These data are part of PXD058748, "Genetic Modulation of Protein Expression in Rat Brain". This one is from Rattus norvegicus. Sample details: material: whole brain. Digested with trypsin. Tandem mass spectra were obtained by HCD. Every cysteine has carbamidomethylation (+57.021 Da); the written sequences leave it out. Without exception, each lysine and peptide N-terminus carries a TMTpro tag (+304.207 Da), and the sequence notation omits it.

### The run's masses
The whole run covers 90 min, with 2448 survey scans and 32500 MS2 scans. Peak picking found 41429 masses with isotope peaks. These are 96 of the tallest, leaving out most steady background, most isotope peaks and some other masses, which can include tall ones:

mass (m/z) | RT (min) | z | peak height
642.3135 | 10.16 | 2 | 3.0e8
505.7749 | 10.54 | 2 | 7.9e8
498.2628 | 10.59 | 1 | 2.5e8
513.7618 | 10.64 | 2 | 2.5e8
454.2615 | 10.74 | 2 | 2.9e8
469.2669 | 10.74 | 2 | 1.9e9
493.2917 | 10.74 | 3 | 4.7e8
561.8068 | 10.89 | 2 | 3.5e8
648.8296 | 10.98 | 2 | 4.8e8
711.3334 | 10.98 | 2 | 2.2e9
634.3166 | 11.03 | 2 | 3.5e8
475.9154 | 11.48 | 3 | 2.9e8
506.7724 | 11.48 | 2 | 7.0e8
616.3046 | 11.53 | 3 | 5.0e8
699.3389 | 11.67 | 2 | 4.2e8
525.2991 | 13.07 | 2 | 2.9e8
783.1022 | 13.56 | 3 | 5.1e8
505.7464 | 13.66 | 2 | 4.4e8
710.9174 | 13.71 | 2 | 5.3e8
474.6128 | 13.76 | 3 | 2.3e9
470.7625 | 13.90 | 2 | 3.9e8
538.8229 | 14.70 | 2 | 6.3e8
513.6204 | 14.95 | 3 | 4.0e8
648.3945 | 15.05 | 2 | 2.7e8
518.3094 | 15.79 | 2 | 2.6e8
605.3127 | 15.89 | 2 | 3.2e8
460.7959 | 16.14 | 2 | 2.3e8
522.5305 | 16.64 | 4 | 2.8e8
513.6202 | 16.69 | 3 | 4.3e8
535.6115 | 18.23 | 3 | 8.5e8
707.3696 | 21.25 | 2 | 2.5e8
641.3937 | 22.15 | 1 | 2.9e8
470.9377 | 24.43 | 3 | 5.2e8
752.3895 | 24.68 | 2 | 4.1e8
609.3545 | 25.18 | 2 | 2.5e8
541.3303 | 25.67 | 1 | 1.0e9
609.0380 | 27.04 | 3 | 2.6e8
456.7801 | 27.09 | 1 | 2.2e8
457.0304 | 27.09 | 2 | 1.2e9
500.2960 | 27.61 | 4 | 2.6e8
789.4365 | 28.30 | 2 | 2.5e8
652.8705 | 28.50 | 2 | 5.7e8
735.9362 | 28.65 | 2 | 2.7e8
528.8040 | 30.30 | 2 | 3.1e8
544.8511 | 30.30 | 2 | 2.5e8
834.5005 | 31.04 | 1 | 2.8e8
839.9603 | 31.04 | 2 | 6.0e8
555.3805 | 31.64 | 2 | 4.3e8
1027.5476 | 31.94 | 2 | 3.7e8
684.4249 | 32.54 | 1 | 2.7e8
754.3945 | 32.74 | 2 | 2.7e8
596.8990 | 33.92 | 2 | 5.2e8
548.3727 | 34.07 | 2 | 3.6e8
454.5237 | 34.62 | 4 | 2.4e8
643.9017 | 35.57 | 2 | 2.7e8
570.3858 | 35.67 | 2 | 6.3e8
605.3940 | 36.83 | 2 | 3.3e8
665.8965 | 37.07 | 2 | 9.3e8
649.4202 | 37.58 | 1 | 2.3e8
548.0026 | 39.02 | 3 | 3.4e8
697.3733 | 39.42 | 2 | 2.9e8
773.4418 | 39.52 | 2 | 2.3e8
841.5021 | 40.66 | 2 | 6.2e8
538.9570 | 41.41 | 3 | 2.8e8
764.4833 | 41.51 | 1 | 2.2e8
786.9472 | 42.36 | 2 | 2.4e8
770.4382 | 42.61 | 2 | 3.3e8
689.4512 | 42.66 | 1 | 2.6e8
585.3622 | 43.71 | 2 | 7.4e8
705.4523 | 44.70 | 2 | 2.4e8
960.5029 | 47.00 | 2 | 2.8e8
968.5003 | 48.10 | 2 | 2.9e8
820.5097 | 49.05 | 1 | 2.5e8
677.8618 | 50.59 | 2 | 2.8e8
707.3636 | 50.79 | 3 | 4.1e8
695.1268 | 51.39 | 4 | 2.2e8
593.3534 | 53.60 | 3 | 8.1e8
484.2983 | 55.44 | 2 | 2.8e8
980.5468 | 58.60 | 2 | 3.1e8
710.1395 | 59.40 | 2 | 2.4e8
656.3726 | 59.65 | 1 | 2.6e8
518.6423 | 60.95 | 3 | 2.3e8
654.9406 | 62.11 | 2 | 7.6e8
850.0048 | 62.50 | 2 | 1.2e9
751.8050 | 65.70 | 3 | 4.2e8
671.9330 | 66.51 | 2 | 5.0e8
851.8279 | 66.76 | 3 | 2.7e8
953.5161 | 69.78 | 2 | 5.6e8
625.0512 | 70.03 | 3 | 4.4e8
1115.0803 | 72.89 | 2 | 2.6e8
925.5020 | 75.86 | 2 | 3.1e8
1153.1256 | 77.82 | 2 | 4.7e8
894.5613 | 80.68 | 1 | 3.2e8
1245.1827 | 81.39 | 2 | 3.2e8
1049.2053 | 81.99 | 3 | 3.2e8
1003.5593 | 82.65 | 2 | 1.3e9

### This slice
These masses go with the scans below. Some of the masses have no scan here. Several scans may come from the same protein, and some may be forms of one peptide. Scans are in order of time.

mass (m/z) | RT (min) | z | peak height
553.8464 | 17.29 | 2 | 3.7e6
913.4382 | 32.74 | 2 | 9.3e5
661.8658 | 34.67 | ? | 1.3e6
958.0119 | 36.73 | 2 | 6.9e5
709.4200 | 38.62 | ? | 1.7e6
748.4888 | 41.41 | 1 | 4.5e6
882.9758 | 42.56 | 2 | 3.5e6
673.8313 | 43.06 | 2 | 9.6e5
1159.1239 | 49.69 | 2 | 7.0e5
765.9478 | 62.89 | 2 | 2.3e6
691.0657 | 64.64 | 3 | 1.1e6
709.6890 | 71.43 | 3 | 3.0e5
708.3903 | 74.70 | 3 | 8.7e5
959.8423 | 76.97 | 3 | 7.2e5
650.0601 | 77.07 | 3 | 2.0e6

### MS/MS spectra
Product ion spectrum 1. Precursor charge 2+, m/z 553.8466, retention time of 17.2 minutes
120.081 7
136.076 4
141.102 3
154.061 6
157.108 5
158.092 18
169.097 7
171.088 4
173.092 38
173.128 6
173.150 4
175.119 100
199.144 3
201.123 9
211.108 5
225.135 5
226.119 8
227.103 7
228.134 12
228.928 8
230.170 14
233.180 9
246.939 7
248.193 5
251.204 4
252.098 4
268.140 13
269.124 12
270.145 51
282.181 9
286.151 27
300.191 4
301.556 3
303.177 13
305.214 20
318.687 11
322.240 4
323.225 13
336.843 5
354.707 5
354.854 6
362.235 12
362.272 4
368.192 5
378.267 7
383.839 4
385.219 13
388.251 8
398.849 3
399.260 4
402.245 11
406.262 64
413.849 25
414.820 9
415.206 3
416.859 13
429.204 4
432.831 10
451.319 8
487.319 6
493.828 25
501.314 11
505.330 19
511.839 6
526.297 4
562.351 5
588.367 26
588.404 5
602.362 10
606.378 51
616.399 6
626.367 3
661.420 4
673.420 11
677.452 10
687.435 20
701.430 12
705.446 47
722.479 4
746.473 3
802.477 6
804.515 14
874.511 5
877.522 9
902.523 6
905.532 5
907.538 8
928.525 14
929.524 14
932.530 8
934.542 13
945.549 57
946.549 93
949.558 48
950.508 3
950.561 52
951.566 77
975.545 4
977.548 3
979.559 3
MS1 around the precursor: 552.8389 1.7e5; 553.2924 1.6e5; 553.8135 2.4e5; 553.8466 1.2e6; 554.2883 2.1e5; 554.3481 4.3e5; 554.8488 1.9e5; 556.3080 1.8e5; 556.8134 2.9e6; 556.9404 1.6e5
Peak assignments:
175.119  y_1
303.177  y_2
402.245  y_3
501.314  y_4
602.362  y_5
701.430  y_6
406.262  b_1
505.330  b_2
606.378  b_3
705.446  b_4
804.515  b_5
157.108  y_1-H2O
158.092  y_1-NH3
286.151  y_2-NH3
385.219  y_3-NH3
487.319  b_2-H2O
588.367  b_3-H2O
687.435  b_4-H2O
378.267  a_1
677.452  a_4
282.181  int VTV-H2O
300.191  int VTV
399.260  int VTVV
305.214  intact tag
Match: TVTVVQR 0.99

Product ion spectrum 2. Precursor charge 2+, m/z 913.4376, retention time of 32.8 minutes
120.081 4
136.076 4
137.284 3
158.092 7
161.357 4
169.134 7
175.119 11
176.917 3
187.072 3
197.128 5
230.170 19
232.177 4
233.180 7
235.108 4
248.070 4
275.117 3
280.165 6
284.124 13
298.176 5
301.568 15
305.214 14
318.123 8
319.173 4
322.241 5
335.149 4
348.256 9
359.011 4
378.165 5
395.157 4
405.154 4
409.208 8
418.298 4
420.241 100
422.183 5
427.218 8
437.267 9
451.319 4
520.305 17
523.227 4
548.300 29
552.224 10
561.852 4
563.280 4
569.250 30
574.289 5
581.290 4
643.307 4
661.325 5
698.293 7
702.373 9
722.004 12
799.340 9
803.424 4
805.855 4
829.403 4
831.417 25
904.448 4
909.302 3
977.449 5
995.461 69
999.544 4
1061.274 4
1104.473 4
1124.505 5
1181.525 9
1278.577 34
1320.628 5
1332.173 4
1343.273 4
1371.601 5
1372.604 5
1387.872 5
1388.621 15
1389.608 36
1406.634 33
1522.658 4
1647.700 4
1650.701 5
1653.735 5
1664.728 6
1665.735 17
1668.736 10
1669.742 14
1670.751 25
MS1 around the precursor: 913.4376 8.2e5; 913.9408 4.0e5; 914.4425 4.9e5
Peak assignments:
175.119  y_1
335.149  y_2
422.183  y_3
569.250  y_4
698.293  y_5
799.340  y_6
995.461  y_8
1124.505  y_9
1181.525  y_10
1278.577  y_11
1406.634  y_12
420.241  b_1
548.300  b_2
702.373  b_4
831.417  b_5
158.092  y_1-NH3
318.123  y_2-NH3
405.154  y_3-NH3
552.224  y_4-NH3
977.449  y_8-H2O
1388.621  y_12-H2O
1389.608  y_12-NH3
520.305  a_2
803.424  a_5
169.134  int PV-CO
187.072  int GE
197.128  int PV
235.108  int FS
248.070  int SC
280.165  int PVT-H2O
284.124  int PGE
298.176  int PVT
378.165  int TEF
427.218  int EPVT
574.289  int PVTEF
581.290  int PGEPVT
120.081  F immonium
305.214  intact tag
Match: DQPGEPVTEFSCR 0.99

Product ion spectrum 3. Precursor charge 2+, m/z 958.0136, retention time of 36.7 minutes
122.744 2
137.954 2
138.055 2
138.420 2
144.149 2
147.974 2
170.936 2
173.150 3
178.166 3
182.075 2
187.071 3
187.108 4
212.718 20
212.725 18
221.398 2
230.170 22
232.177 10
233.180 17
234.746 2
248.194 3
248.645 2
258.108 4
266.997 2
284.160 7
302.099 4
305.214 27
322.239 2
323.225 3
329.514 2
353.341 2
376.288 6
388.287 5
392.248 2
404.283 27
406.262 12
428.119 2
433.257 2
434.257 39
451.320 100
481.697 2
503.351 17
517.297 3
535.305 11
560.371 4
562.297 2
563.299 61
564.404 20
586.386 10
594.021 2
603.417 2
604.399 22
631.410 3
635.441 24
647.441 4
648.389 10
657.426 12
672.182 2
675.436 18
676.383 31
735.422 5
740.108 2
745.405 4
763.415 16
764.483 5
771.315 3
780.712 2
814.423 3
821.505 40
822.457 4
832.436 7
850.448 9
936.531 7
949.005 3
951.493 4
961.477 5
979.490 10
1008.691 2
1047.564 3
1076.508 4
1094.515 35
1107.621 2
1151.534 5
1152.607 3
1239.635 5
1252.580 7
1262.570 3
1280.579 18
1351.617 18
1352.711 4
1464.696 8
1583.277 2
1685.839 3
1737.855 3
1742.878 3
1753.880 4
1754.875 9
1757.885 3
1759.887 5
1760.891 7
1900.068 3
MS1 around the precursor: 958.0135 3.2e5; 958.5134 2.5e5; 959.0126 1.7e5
Peak assignments:
451.320  y_1
564.404  y_2
635.441  y_3
764.483  y_4
821.505  y_5
936.531  y_6
1152.607  y_8
1239.635  y_9
1352.711  y_10
434.257  b_1
563.299  b_2
676.383  b_3
763.415  b_4
850.448  b_5
979.490  b_6
1094.515  b_7
1151.534  b_8
1280.579  b_9
1351.617  b_10
1464.696  b_11
1047.564  y_7-H2O
745.405  b_4-H2O
832.436  b_5-H2O
961.477  b_6-H2O
1076.508  b_7-H2O
1262.570  b_9-H2O
406.262  a_1
535.305  a_2
648.389  a_3
735.422  a_4
822.457  a_5
951.493  a_6
1252.580  a_9
949.005  prec-H2O++
187.071  int GE
258.108  int GEA
302.099  int EDG
305.214  intact tag
Match: EELSSEDGEAIK 0.99

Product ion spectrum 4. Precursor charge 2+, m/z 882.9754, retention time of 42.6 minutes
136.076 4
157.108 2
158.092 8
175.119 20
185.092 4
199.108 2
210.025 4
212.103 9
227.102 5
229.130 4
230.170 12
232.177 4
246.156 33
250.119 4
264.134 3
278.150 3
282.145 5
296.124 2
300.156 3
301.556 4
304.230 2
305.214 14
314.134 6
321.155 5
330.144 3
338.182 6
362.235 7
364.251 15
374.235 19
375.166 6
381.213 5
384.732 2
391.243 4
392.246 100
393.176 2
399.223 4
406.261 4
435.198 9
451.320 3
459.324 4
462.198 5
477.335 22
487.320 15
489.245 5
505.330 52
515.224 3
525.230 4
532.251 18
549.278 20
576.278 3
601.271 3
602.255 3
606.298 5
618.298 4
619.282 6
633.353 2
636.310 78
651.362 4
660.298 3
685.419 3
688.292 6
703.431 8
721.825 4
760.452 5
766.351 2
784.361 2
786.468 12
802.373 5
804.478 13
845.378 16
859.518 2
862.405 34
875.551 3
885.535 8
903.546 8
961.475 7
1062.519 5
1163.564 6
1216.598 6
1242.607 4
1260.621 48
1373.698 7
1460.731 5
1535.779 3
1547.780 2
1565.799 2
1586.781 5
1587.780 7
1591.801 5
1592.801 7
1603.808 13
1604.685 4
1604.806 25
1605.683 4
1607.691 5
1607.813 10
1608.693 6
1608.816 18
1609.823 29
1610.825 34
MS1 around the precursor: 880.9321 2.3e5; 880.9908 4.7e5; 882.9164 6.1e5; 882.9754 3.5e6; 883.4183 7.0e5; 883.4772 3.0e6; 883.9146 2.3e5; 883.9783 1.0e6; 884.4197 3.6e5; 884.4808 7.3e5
Peak assignments:
175.119  y_1
338.182  y_2
549.278  y_4
636.310  y_5
862.405  y_7
961.475  y_8
1062.519  y_9
1163.564  y_10
1260.621  y_11
1373.698  y_12
392.246  b_1
505.330  b_2
703.431  b_4
804.478  b_5
903.546  b_6
157.108  y_1-H2O
158.092  y_1-NH3
321.155  y_2-NH3
435.198  y_3-NH3
532.251  y_4-NH3
618.298  y_5-H2O
619.282  y_5-NH3
845.378  y_7-NH3
1242.607  y_11-H2O
487.320  b_2-H2O
685.419  b_4-H2O
786.468  b_5-H2O
885.535  b_6-H2O
364.251  a_1
477.335  a_2
875.551  a_6
185.092  int SP
199.108  int PT
212.103  int PN
227.102  int PE
282.145  int PTT-H2O
296.124  int PES-H2O
300.156  int PTT
314.134  int PES
375.166  int PNY
399.223  int PTTV
462.198  int SPNY
525.230  int PESPN
688.292  int PESPNY
136.076  Y immonium
305.214  intact tag
Match: SLPTTVPESPNYR 0.99

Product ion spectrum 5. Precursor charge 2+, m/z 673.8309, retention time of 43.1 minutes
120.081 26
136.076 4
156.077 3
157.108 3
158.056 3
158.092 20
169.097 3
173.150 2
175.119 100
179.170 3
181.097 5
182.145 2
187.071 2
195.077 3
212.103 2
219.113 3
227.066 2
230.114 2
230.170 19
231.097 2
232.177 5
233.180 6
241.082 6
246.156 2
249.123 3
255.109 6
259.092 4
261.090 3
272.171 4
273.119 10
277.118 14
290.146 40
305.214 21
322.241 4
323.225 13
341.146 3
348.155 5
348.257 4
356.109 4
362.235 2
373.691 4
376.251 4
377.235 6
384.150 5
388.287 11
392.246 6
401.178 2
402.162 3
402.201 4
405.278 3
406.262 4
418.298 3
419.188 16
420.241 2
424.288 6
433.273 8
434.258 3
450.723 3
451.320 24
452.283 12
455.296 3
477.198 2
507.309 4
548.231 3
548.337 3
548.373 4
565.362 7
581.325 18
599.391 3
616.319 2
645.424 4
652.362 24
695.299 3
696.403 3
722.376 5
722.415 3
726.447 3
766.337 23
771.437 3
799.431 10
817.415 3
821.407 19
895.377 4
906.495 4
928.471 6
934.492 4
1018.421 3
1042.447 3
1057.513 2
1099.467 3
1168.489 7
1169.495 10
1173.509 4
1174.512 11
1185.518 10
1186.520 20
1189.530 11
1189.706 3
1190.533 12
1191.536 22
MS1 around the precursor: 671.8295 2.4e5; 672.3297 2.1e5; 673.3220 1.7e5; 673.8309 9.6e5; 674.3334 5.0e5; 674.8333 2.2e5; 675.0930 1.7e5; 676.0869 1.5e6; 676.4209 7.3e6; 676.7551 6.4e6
Peak assignments:
175.119  y_1
290.146  y_2
419.188  y_3
548.231  y_4
695.299  y_5
348.155  y_5++
766.337  y_6
895.377  y_7
452.283  b_1
581.325  b_2
652.362  b_3
799.431  b_4
928.471  b_5
1057.513  b_6
157.108  y_1-H2O
158.092  y_1-NH3
273.119  y_2-NH3
401.178  y_3-H2O
402.162  y_3-NH3
424.288  a_1
771.437  a_4
219.113  int AF
231.097  int EE-CO
241.082  int EE-H2O
249.123  int FE-CO
259.092  int EE
277.118  int FE
477.198  int EAFE
120.081  F immonium
305.214  intact tag
Match: FEAFEEDR 0.99

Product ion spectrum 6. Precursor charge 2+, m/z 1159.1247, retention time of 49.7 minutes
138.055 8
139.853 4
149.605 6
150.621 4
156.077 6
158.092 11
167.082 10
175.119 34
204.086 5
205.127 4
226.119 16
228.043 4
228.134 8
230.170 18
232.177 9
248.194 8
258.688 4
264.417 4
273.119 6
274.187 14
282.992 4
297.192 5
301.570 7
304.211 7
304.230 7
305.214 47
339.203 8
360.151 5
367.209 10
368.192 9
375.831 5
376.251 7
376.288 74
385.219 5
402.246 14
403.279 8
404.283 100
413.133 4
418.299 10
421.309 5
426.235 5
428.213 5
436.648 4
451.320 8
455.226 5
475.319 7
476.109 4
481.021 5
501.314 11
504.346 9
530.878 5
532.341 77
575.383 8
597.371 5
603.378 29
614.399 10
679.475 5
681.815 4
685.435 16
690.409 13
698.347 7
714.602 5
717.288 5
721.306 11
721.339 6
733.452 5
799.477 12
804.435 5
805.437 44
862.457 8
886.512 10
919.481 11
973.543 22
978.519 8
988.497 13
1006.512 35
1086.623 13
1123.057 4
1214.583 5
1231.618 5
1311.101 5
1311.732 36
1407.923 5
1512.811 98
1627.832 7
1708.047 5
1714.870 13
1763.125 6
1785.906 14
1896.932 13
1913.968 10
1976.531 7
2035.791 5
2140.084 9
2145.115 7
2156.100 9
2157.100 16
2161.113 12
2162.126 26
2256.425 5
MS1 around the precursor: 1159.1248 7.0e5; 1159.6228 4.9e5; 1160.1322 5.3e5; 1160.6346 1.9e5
Peak assignments:
175.119  y_1
274.187  y_2
402.246  y_3
501.314  y_4
614.399  y_5
685.435  y_6
799.477  y_7
886.512  y_8
973.543  y_9
1086.623  y_10
1311.732  y_12
1512.811  y_15
1627.832  y_16
1714.870  y_17
1785.906  y_18
1913.968  y_19
404.283  b_1
532.341  b_2
603.378  b_3
690.409  b_4
805.437  b_5
862.457  b_6
919.481  b_7
1006.512  b_8
1231.618  b_10
158.092  y_1-NH3
385.219  y_3-NH3
597.371  y_5-NH3
1896.932  y_19-NH3
988.497  b_8-H2O
376.288  a_1
504.346  a_2
575.383  a_3
978.519  a_8
226.119  int PQ
228.134  int VQ
273.119  int SNA
339.203  int PQL
360.151  int SSNA
426.235  int SPQL
305.214  intact tag
Match: VQASDGGSPQLSSNALVQVR 0.99

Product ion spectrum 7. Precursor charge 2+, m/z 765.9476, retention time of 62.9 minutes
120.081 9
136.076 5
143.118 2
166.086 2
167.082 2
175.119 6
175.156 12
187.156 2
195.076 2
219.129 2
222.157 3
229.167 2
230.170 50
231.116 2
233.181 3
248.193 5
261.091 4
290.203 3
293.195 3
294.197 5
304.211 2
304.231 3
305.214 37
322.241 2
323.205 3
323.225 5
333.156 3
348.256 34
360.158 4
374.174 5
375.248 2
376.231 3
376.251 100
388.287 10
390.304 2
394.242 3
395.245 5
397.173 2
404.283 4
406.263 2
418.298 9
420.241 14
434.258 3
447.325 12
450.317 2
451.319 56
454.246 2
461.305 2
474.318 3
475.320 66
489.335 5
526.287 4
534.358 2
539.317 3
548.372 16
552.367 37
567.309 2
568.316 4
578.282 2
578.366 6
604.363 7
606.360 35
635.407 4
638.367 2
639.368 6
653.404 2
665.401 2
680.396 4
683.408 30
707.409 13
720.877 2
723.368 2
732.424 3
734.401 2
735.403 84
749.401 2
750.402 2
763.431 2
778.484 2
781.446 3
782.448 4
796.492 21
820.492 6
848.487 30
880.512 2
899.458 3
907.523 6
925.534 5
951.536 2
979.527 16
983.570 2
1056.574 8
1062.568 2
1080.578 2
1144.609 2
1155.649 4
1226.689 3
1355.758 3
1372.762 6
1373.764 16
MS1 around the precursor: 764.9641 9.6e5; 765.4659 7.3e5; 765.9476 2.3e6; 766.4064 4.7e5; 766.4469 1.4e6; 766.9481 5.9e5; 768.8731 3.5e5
Peak assignments:
451.319  y_1
552.367  y_2
683.408  y_3
796.492  y_4
925.534  y_5
1056.574  y_6
1155.649  y_7
376.251  b_1
475.320  b_2
606.360  b_3
735.403  b_4
848.487  b_5
979.527  b_6
1080.578  b_7
534.358  y_2-H2O
665.401  y_3-H2O
778.484  y_4-H2O
907.523  y_5-H2O
1062.568  b_7-H2O
348.256  a_1
447.325  a_2
578.366  a_3
707.409  a_4
820.492  a_5
951.536  a_6
231.116  int VM
261.091  int ME
360.158  int VME
374.174  int MEI
305.214  intact tag
Match: AVMEIMTK 0.99

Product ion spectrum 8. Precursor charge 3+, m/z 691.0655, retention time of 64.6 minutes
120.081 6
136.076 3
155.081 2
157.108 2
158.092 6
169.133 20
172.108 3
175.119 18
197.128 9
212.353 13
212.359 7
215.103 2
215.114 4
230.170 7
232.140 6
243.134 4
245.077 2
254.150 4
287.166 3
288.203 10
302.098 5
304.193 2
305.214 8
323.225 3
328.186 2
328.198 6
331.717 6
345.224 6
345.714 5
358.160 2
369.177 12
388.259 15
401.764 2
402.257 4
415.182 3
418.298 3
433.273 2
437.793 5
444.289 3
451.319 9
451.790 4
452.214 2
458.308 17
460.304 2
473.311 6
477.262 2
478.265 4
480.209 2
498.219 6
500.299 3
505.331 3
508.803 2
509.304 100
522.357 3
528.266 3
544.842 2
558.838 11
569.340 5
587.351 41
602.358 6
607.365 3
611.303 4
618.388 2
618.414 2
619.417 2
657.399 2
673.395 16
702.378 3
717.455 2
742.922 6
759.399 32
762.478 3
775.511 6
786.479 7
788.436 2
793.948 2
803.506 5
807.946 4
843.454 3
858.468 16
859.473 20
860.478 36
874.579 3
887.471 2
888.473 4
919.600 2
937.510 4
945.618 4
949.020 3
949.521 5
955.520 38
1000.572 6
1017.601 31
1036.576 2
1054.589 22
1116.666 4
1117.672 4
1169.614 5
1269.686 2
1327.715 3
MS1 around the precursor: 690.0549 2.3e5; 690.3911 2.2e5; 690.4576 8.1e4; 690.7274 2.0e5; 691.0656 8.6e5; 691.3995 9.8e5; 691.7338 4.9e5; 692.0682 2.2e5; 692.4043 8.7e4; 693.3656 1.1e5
Peak assignments:
175.119  y_1
232.140  y_2
345.224  y_3
458.308  y_4
587.351  y_5
702.378  y_6
759.399  y_7
858.468  y_8
955.520  y_9
478.265  y_9++
1054.589  y_10
1169.614  y_11
345.714  b_4++
803.506  b_5
402.257  b_5++
451.790  b_6++
1017.601  b_7
509.304  b_7++
1116.666  b_8
558.838  b_8++
607.365  b_9++
742.922  b_12++
157.108  y_1-H2O
158.092  y_1-NH3
215.114  y_2-NH3
328.198  y_3-NH3
569.340  y_5-H2O
937.510  y_9-H2O
1036.576  y_10-H2O
602.358  b_3-NH3
673.395  b_4-NH3
786.479  b_5-NH3
1000.572  b_7-NH3
500.299  b_7-H2O++
775.511  a_5
169.133  int VP-CO
197.128  int VP
215.103  int VD
243.134  int EL
245.077  int DE
254.150  int PVG
302.098  int GDE
328.186  int IVD
358.160  int DEL
369.177  int PVGD
415.182  int GDEL
498.219  int PVGDE
611.303  int PVGDEL
305.214  intact tag
1117.672  b_8 isotope
Match: RTGAIVDVPVGDELLGR 0.99

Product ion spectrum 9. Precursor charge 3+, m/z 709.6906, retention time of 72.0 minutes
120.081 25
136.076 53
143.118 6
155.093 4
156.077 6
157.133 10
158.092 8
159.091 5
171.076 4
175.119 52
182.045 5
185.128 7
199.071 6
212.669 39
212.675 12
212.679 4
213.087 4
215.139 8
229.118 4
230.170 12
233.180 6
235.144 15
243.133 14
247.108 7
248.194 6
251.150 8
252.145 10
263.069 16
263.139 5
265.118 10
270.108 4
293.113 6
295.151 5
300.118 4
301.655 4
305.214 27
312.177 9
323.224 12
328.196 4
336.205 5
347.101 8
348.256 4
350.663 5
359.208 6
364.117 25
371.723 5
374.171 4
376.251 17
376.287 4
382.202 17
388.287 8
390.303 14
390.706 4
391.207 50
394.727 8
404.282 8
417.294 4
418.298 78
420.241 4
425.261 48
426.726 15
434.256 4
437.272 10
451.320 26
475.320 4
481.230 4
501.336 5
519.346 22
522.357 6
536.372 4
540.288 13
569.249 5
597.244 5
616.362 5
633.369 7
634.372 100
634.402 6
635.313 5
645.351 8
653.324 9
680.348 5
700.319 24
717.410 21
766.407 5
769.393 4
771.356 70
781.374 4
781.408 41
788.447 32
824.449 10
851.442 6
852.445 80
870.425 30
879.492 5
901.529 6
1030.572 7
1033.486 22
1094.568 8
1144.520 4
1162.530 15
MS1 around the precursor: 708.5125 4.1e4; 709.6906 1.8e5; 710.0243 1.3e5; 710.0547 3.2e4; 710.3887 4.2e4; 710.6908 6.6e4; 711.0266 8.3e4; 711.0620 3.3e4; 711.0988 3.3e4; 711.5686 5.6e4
Peak assignments:
175.119  y_1
312.177  y_2
425.261  y_3
540.288  y_4
700.319  y_5
350.663  y_5++
771.356  y_6
870.425  y_7
1033.486  y_8
1162.530  y_9
418.298  b_1
519.346  b_2
634.372  b_3
781.408  b_4
852.445  b_5
1094.568  b_7
158.092  y_1-NH3
295.151  y_2-NH3
1144.520  y_9-H2O
501.336  b_2-H2O
616.362  b_3-H2O
717.410  b_4-CH4SO
788.447  b_5-CH4SO
901.529  b_6-CH4SO
1030.572  b_7-CH4SO
390.303  a_1
824.449  a_5
157.133  int AL-CO
185.128  int AL
215.139  int LE-CO
229.118  int DL
235.144  int YV-CO
243.133  int LE
251.150  int LH
263.069  int DM[Oxidation]
263.139  int YV
265.118  int EY-CO
293.113  int EY
347.101  int ACD
364.117  int TDM[Oxidation]
136.076  Y immonium
305.214  intact tag
Match: ITDM[Oxidation]ALEYVACDLHR 0.99

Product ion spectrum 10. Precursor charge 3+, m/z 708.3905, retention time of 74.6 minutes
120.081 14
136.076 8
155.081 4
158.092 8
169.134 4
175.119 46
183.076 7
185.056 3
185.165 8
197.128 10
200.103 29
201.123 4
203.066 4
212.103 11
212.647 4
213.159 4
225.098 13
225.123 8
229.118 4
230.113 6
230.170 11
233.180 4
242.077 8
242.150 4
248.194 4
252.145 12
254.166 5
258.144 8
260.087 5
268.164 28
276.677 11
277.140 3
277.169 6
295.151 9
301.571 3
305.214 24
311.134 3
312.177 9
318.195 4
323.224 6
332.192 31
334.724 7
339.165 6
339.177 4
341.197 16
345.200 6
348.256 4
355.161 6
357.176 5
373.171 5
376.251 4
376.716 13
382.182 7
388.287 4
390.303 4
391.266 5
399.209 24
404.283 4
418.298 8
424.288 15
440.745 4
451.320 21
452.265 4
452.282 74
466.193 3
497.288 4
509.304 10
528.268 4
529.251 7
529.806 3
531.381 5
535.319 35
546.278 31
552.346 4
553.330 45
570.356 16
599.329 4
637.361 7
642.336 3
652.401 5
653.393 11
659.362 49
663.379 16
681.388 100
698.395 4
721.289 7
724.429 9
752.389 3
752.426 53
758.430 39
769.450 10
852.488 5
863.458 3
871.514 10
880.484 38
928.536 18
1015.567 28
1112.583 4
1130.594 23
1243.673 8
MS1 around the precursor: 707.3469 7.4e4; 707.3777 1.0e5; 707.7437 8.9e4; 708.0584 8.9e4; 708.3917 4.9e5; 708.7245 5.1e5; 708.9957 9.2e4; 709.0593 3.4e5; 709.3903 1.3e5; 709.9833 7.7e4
Peak assignments:
175.119  y_1
312.177  y_2
399.209  y_3
546.278  y_4
659.362  y_5
758.430  y_6
871.514  y_7
928.536  y_8
1015.567  y_9
1130.594  y_10
1243.673  y_11
452.282  b_1
553.330  b_2
681.388  b_3
752.426  b_4
880.484  b_5
158.092  y_1-NH3
295.151  y_2-NH3
382.182  y_3-NH3
528.268  y_4-H2O
529.251  y_4-NH3
642.336  y_5-NH3
1112.583  y_10-H2O
535.319  b_2-H2O
663.379  b_3-H2O
863.458  b_5-NH3
424.288  a_1
653.393  a_3
724.429  a_4
852.488  a_5
185.056  int DS-H2O
185.165  int LV-CO
200.103  int QA
201.123  int LD-CO
203.066  int DS
212.103  int TQ-H2O
213.159  int LV
225.098  int SH
229.118  int LD
230.113  int TQ
242.077  int DSG-H2O
242.150  int QL
258.144  int SGL
260.087  int DSG
357.176  int QLD
373.171  int LDSG
120.081  F immonium
305.214  intact tag
Match: FTQAQLDSGLVLFSHR 0.99

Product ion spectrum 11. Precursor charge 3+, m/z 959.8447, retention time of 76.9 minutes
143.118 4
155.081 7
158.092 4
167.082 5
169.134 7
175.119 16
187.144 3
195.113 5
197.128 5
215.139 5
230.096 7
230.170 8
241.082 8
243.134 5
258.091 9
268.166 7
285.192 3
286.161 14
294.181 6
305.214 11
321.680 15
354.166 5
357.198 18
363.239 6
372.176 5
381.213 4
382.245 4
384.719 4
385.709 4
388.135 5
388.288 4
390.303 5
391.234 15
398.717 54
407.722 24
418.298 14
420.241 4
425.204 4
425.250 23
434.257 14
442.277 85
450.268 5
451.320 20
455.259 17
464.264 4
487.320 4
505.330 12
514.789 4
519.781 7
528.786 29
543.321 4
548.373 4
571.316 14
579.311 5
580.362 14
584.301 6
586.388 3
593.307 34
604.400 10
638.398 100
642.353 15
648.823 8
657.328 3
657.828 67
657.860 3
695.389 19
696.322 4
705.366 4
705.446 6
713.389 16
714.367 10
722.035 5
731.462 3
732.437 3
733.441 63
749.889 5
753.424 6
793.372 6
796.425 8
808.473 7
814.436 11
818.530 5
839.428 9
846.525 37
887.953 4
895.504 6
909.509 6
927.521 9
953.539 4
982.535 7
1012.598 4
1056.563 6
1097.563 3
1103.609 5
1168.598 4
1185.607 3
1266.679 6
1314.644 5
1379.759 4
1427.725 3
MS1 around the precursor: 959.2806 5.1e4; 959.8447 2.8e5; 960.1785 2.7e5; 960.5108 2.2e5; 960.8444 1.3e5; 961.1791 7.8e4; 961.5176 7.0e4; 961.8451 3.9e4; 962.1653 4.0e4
Peak assignments:
175.119  y_1
442.277  y_4
638.398  y_6
753.424  y_7
953.539  y_9
1266.679  y_12
1379.759  y_13
434.257  b_1
571.316  b_2
286.161  b_2++
642.353  b_3
321.680  b_3++
713.389  b_4
357.198  b_4++
814.436  b_5
407.722  b_5++
927.521  b_6
464.264  b_6++
1056.563  b_7
528.786  b_7++
1185.607  b_8
593.307  b_8++
1314.644  b_9
657.828  b_9++
1427.725  b_10
714.367  b_10++
749.889  b_11++
158.092  y_1-NH3
425.250  y_4-NH3
796.425  b_5-H2O
398.717  b_5-H2O++
909.509  b_6-H2O
455.259  b_6-H2O++
519.781  b_7-H2O++
584.301  b_8-H2O++
648.823  b_9-H2O++
705.366  b_10-H2O++
543.321  a_2
155.081  int PG
169.134  int PV-CO
187.144  int TL-CO
197.128  int PV
215.139  int TL
243.134  int LE
268.166  int PGL
294.181  int PVP
354.166  int LEE-H2O
372.176  int LEE
388.135  int EEE
305.214  intact tag
Match: EHAATLEEELALGQQSLDPVPGLR 0.99

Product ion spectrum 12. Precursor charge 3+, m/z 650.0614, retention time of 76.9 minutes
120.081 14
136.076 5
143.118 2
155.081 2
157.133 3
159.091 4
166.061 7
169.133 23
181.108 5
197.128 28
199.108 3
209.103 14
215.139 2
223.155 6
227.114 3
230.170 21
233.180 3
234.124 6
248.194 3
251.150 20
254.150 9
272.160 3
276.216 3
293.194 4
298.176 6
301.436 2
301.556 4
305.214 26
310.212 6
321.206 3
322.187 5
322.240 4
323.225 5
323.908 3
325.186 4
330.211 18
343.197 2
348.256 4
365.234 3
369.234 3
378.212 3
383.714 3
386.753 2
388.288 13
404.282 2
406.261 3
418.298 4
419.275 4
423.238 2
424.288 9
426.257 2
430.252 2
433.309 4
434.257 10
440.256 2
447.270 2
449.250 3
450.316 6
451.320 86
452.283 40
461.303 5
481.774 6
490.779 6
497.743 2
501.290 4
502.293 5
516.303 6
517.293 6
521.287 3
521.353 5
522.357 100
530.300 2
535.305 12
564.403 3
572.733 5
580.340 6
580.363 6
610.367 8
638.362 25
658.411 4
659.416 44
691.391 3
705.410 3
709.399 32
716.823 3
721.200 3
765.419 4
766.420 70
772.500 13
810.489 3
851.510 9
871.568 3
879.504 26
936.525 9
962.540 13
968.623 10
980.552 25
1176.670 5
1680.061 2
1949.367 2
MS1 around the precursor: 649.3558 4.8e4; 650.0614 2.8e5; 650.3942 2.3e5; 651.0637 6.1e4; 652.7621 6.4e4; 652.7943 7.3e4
Peak assignments:
451.320  y_1
522.357  y_2
659.416  y_3
330.211  y_3++
772.500  y_4
386.753  y_4++
871.568  y_5
968.623  y_6
452.283  b_1
638.362  b_2
709.399  b_3
766.420  b_4
879.504  b_5
980.552  b_6
1176.670  b_8
433.309  y_1-H2O
691.391  b_3-H2O
962.540  b_6-H2O
424.288  a_1
610.367  a_2
851.510  a_5
169.133  int PV-CO
181.108  int HA-CO
197.128  int PV
199.108  int TP
209.103  int HA
215.139  int LT
223.155  int LH-CO
251.150  int LH
254.150  int GLT-H2O
272.160  int GLT
298.176  int TPV
310.212  int PVL
322.187  int LHA
343.197  int AGLT
447.270  int PVLH
120.081  F immonium
159.091  W immonium
305.214  intact tag
Match: FWAGLTPVLHAK 0.99

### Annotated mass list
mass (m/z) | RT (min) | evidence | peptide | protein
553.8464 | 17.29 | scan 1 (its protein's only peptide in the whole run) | TVTVVQR | Rbm22 (rests on one peptide)
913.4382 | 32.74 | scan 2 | DQPGEPVTEFSCR | Cspg4
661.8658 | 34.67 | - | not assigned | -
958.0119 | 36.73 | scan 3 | EELSSEDGEAIK | Nemf
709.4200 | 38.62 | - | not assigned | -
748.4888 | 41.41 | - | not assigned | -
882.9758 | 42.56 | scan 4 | SLPTTVPESPNYR | Larp1
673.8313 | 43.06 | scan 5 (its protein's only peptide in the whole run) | FEAFEEDR | Sez6l2 (rests on one peptide)
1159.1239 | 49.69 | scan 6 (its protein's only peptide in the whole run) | VQASDGGSPQLSSNALVQVR | Pcdh8 (rests on one peptide)
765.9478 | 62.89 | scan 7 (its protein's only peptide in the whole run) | AVMEIMTK | Sh3gl2 (rests on one peptide)
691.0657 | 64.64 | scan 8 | RTGAIVDVPVGDELLGR | Atp5f1a
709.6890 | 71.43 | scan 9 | ITDM[Oxidation]ALEYVACDLHR | Fbxl16
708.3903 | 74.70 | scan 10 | FTQAQLDSGLVLFSHR | Cspg4
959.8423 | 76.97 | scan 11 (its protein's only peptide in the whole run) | EHAATLEEELALGQQSLDPVPGLR | Pomgnt2 (rests on one peptide)
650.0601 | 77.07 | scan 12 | FWAGLTPVLHAK | Fbxl16

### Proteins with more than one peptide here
- Scans 2 and 10: 2 peptides of Chondroitin sulfate proteoglycan 4 (Cspg4, Q00657). These scans cover residues 608-620 and 1538-1553 of its 2326 residues.
- Scans 9 and 12: 2 peptides of F-box/LRR-repeat protein 16 (Fbxl16, Q5MJ12). These scans cover residues 133-144 and 359-373 of its 479 residues.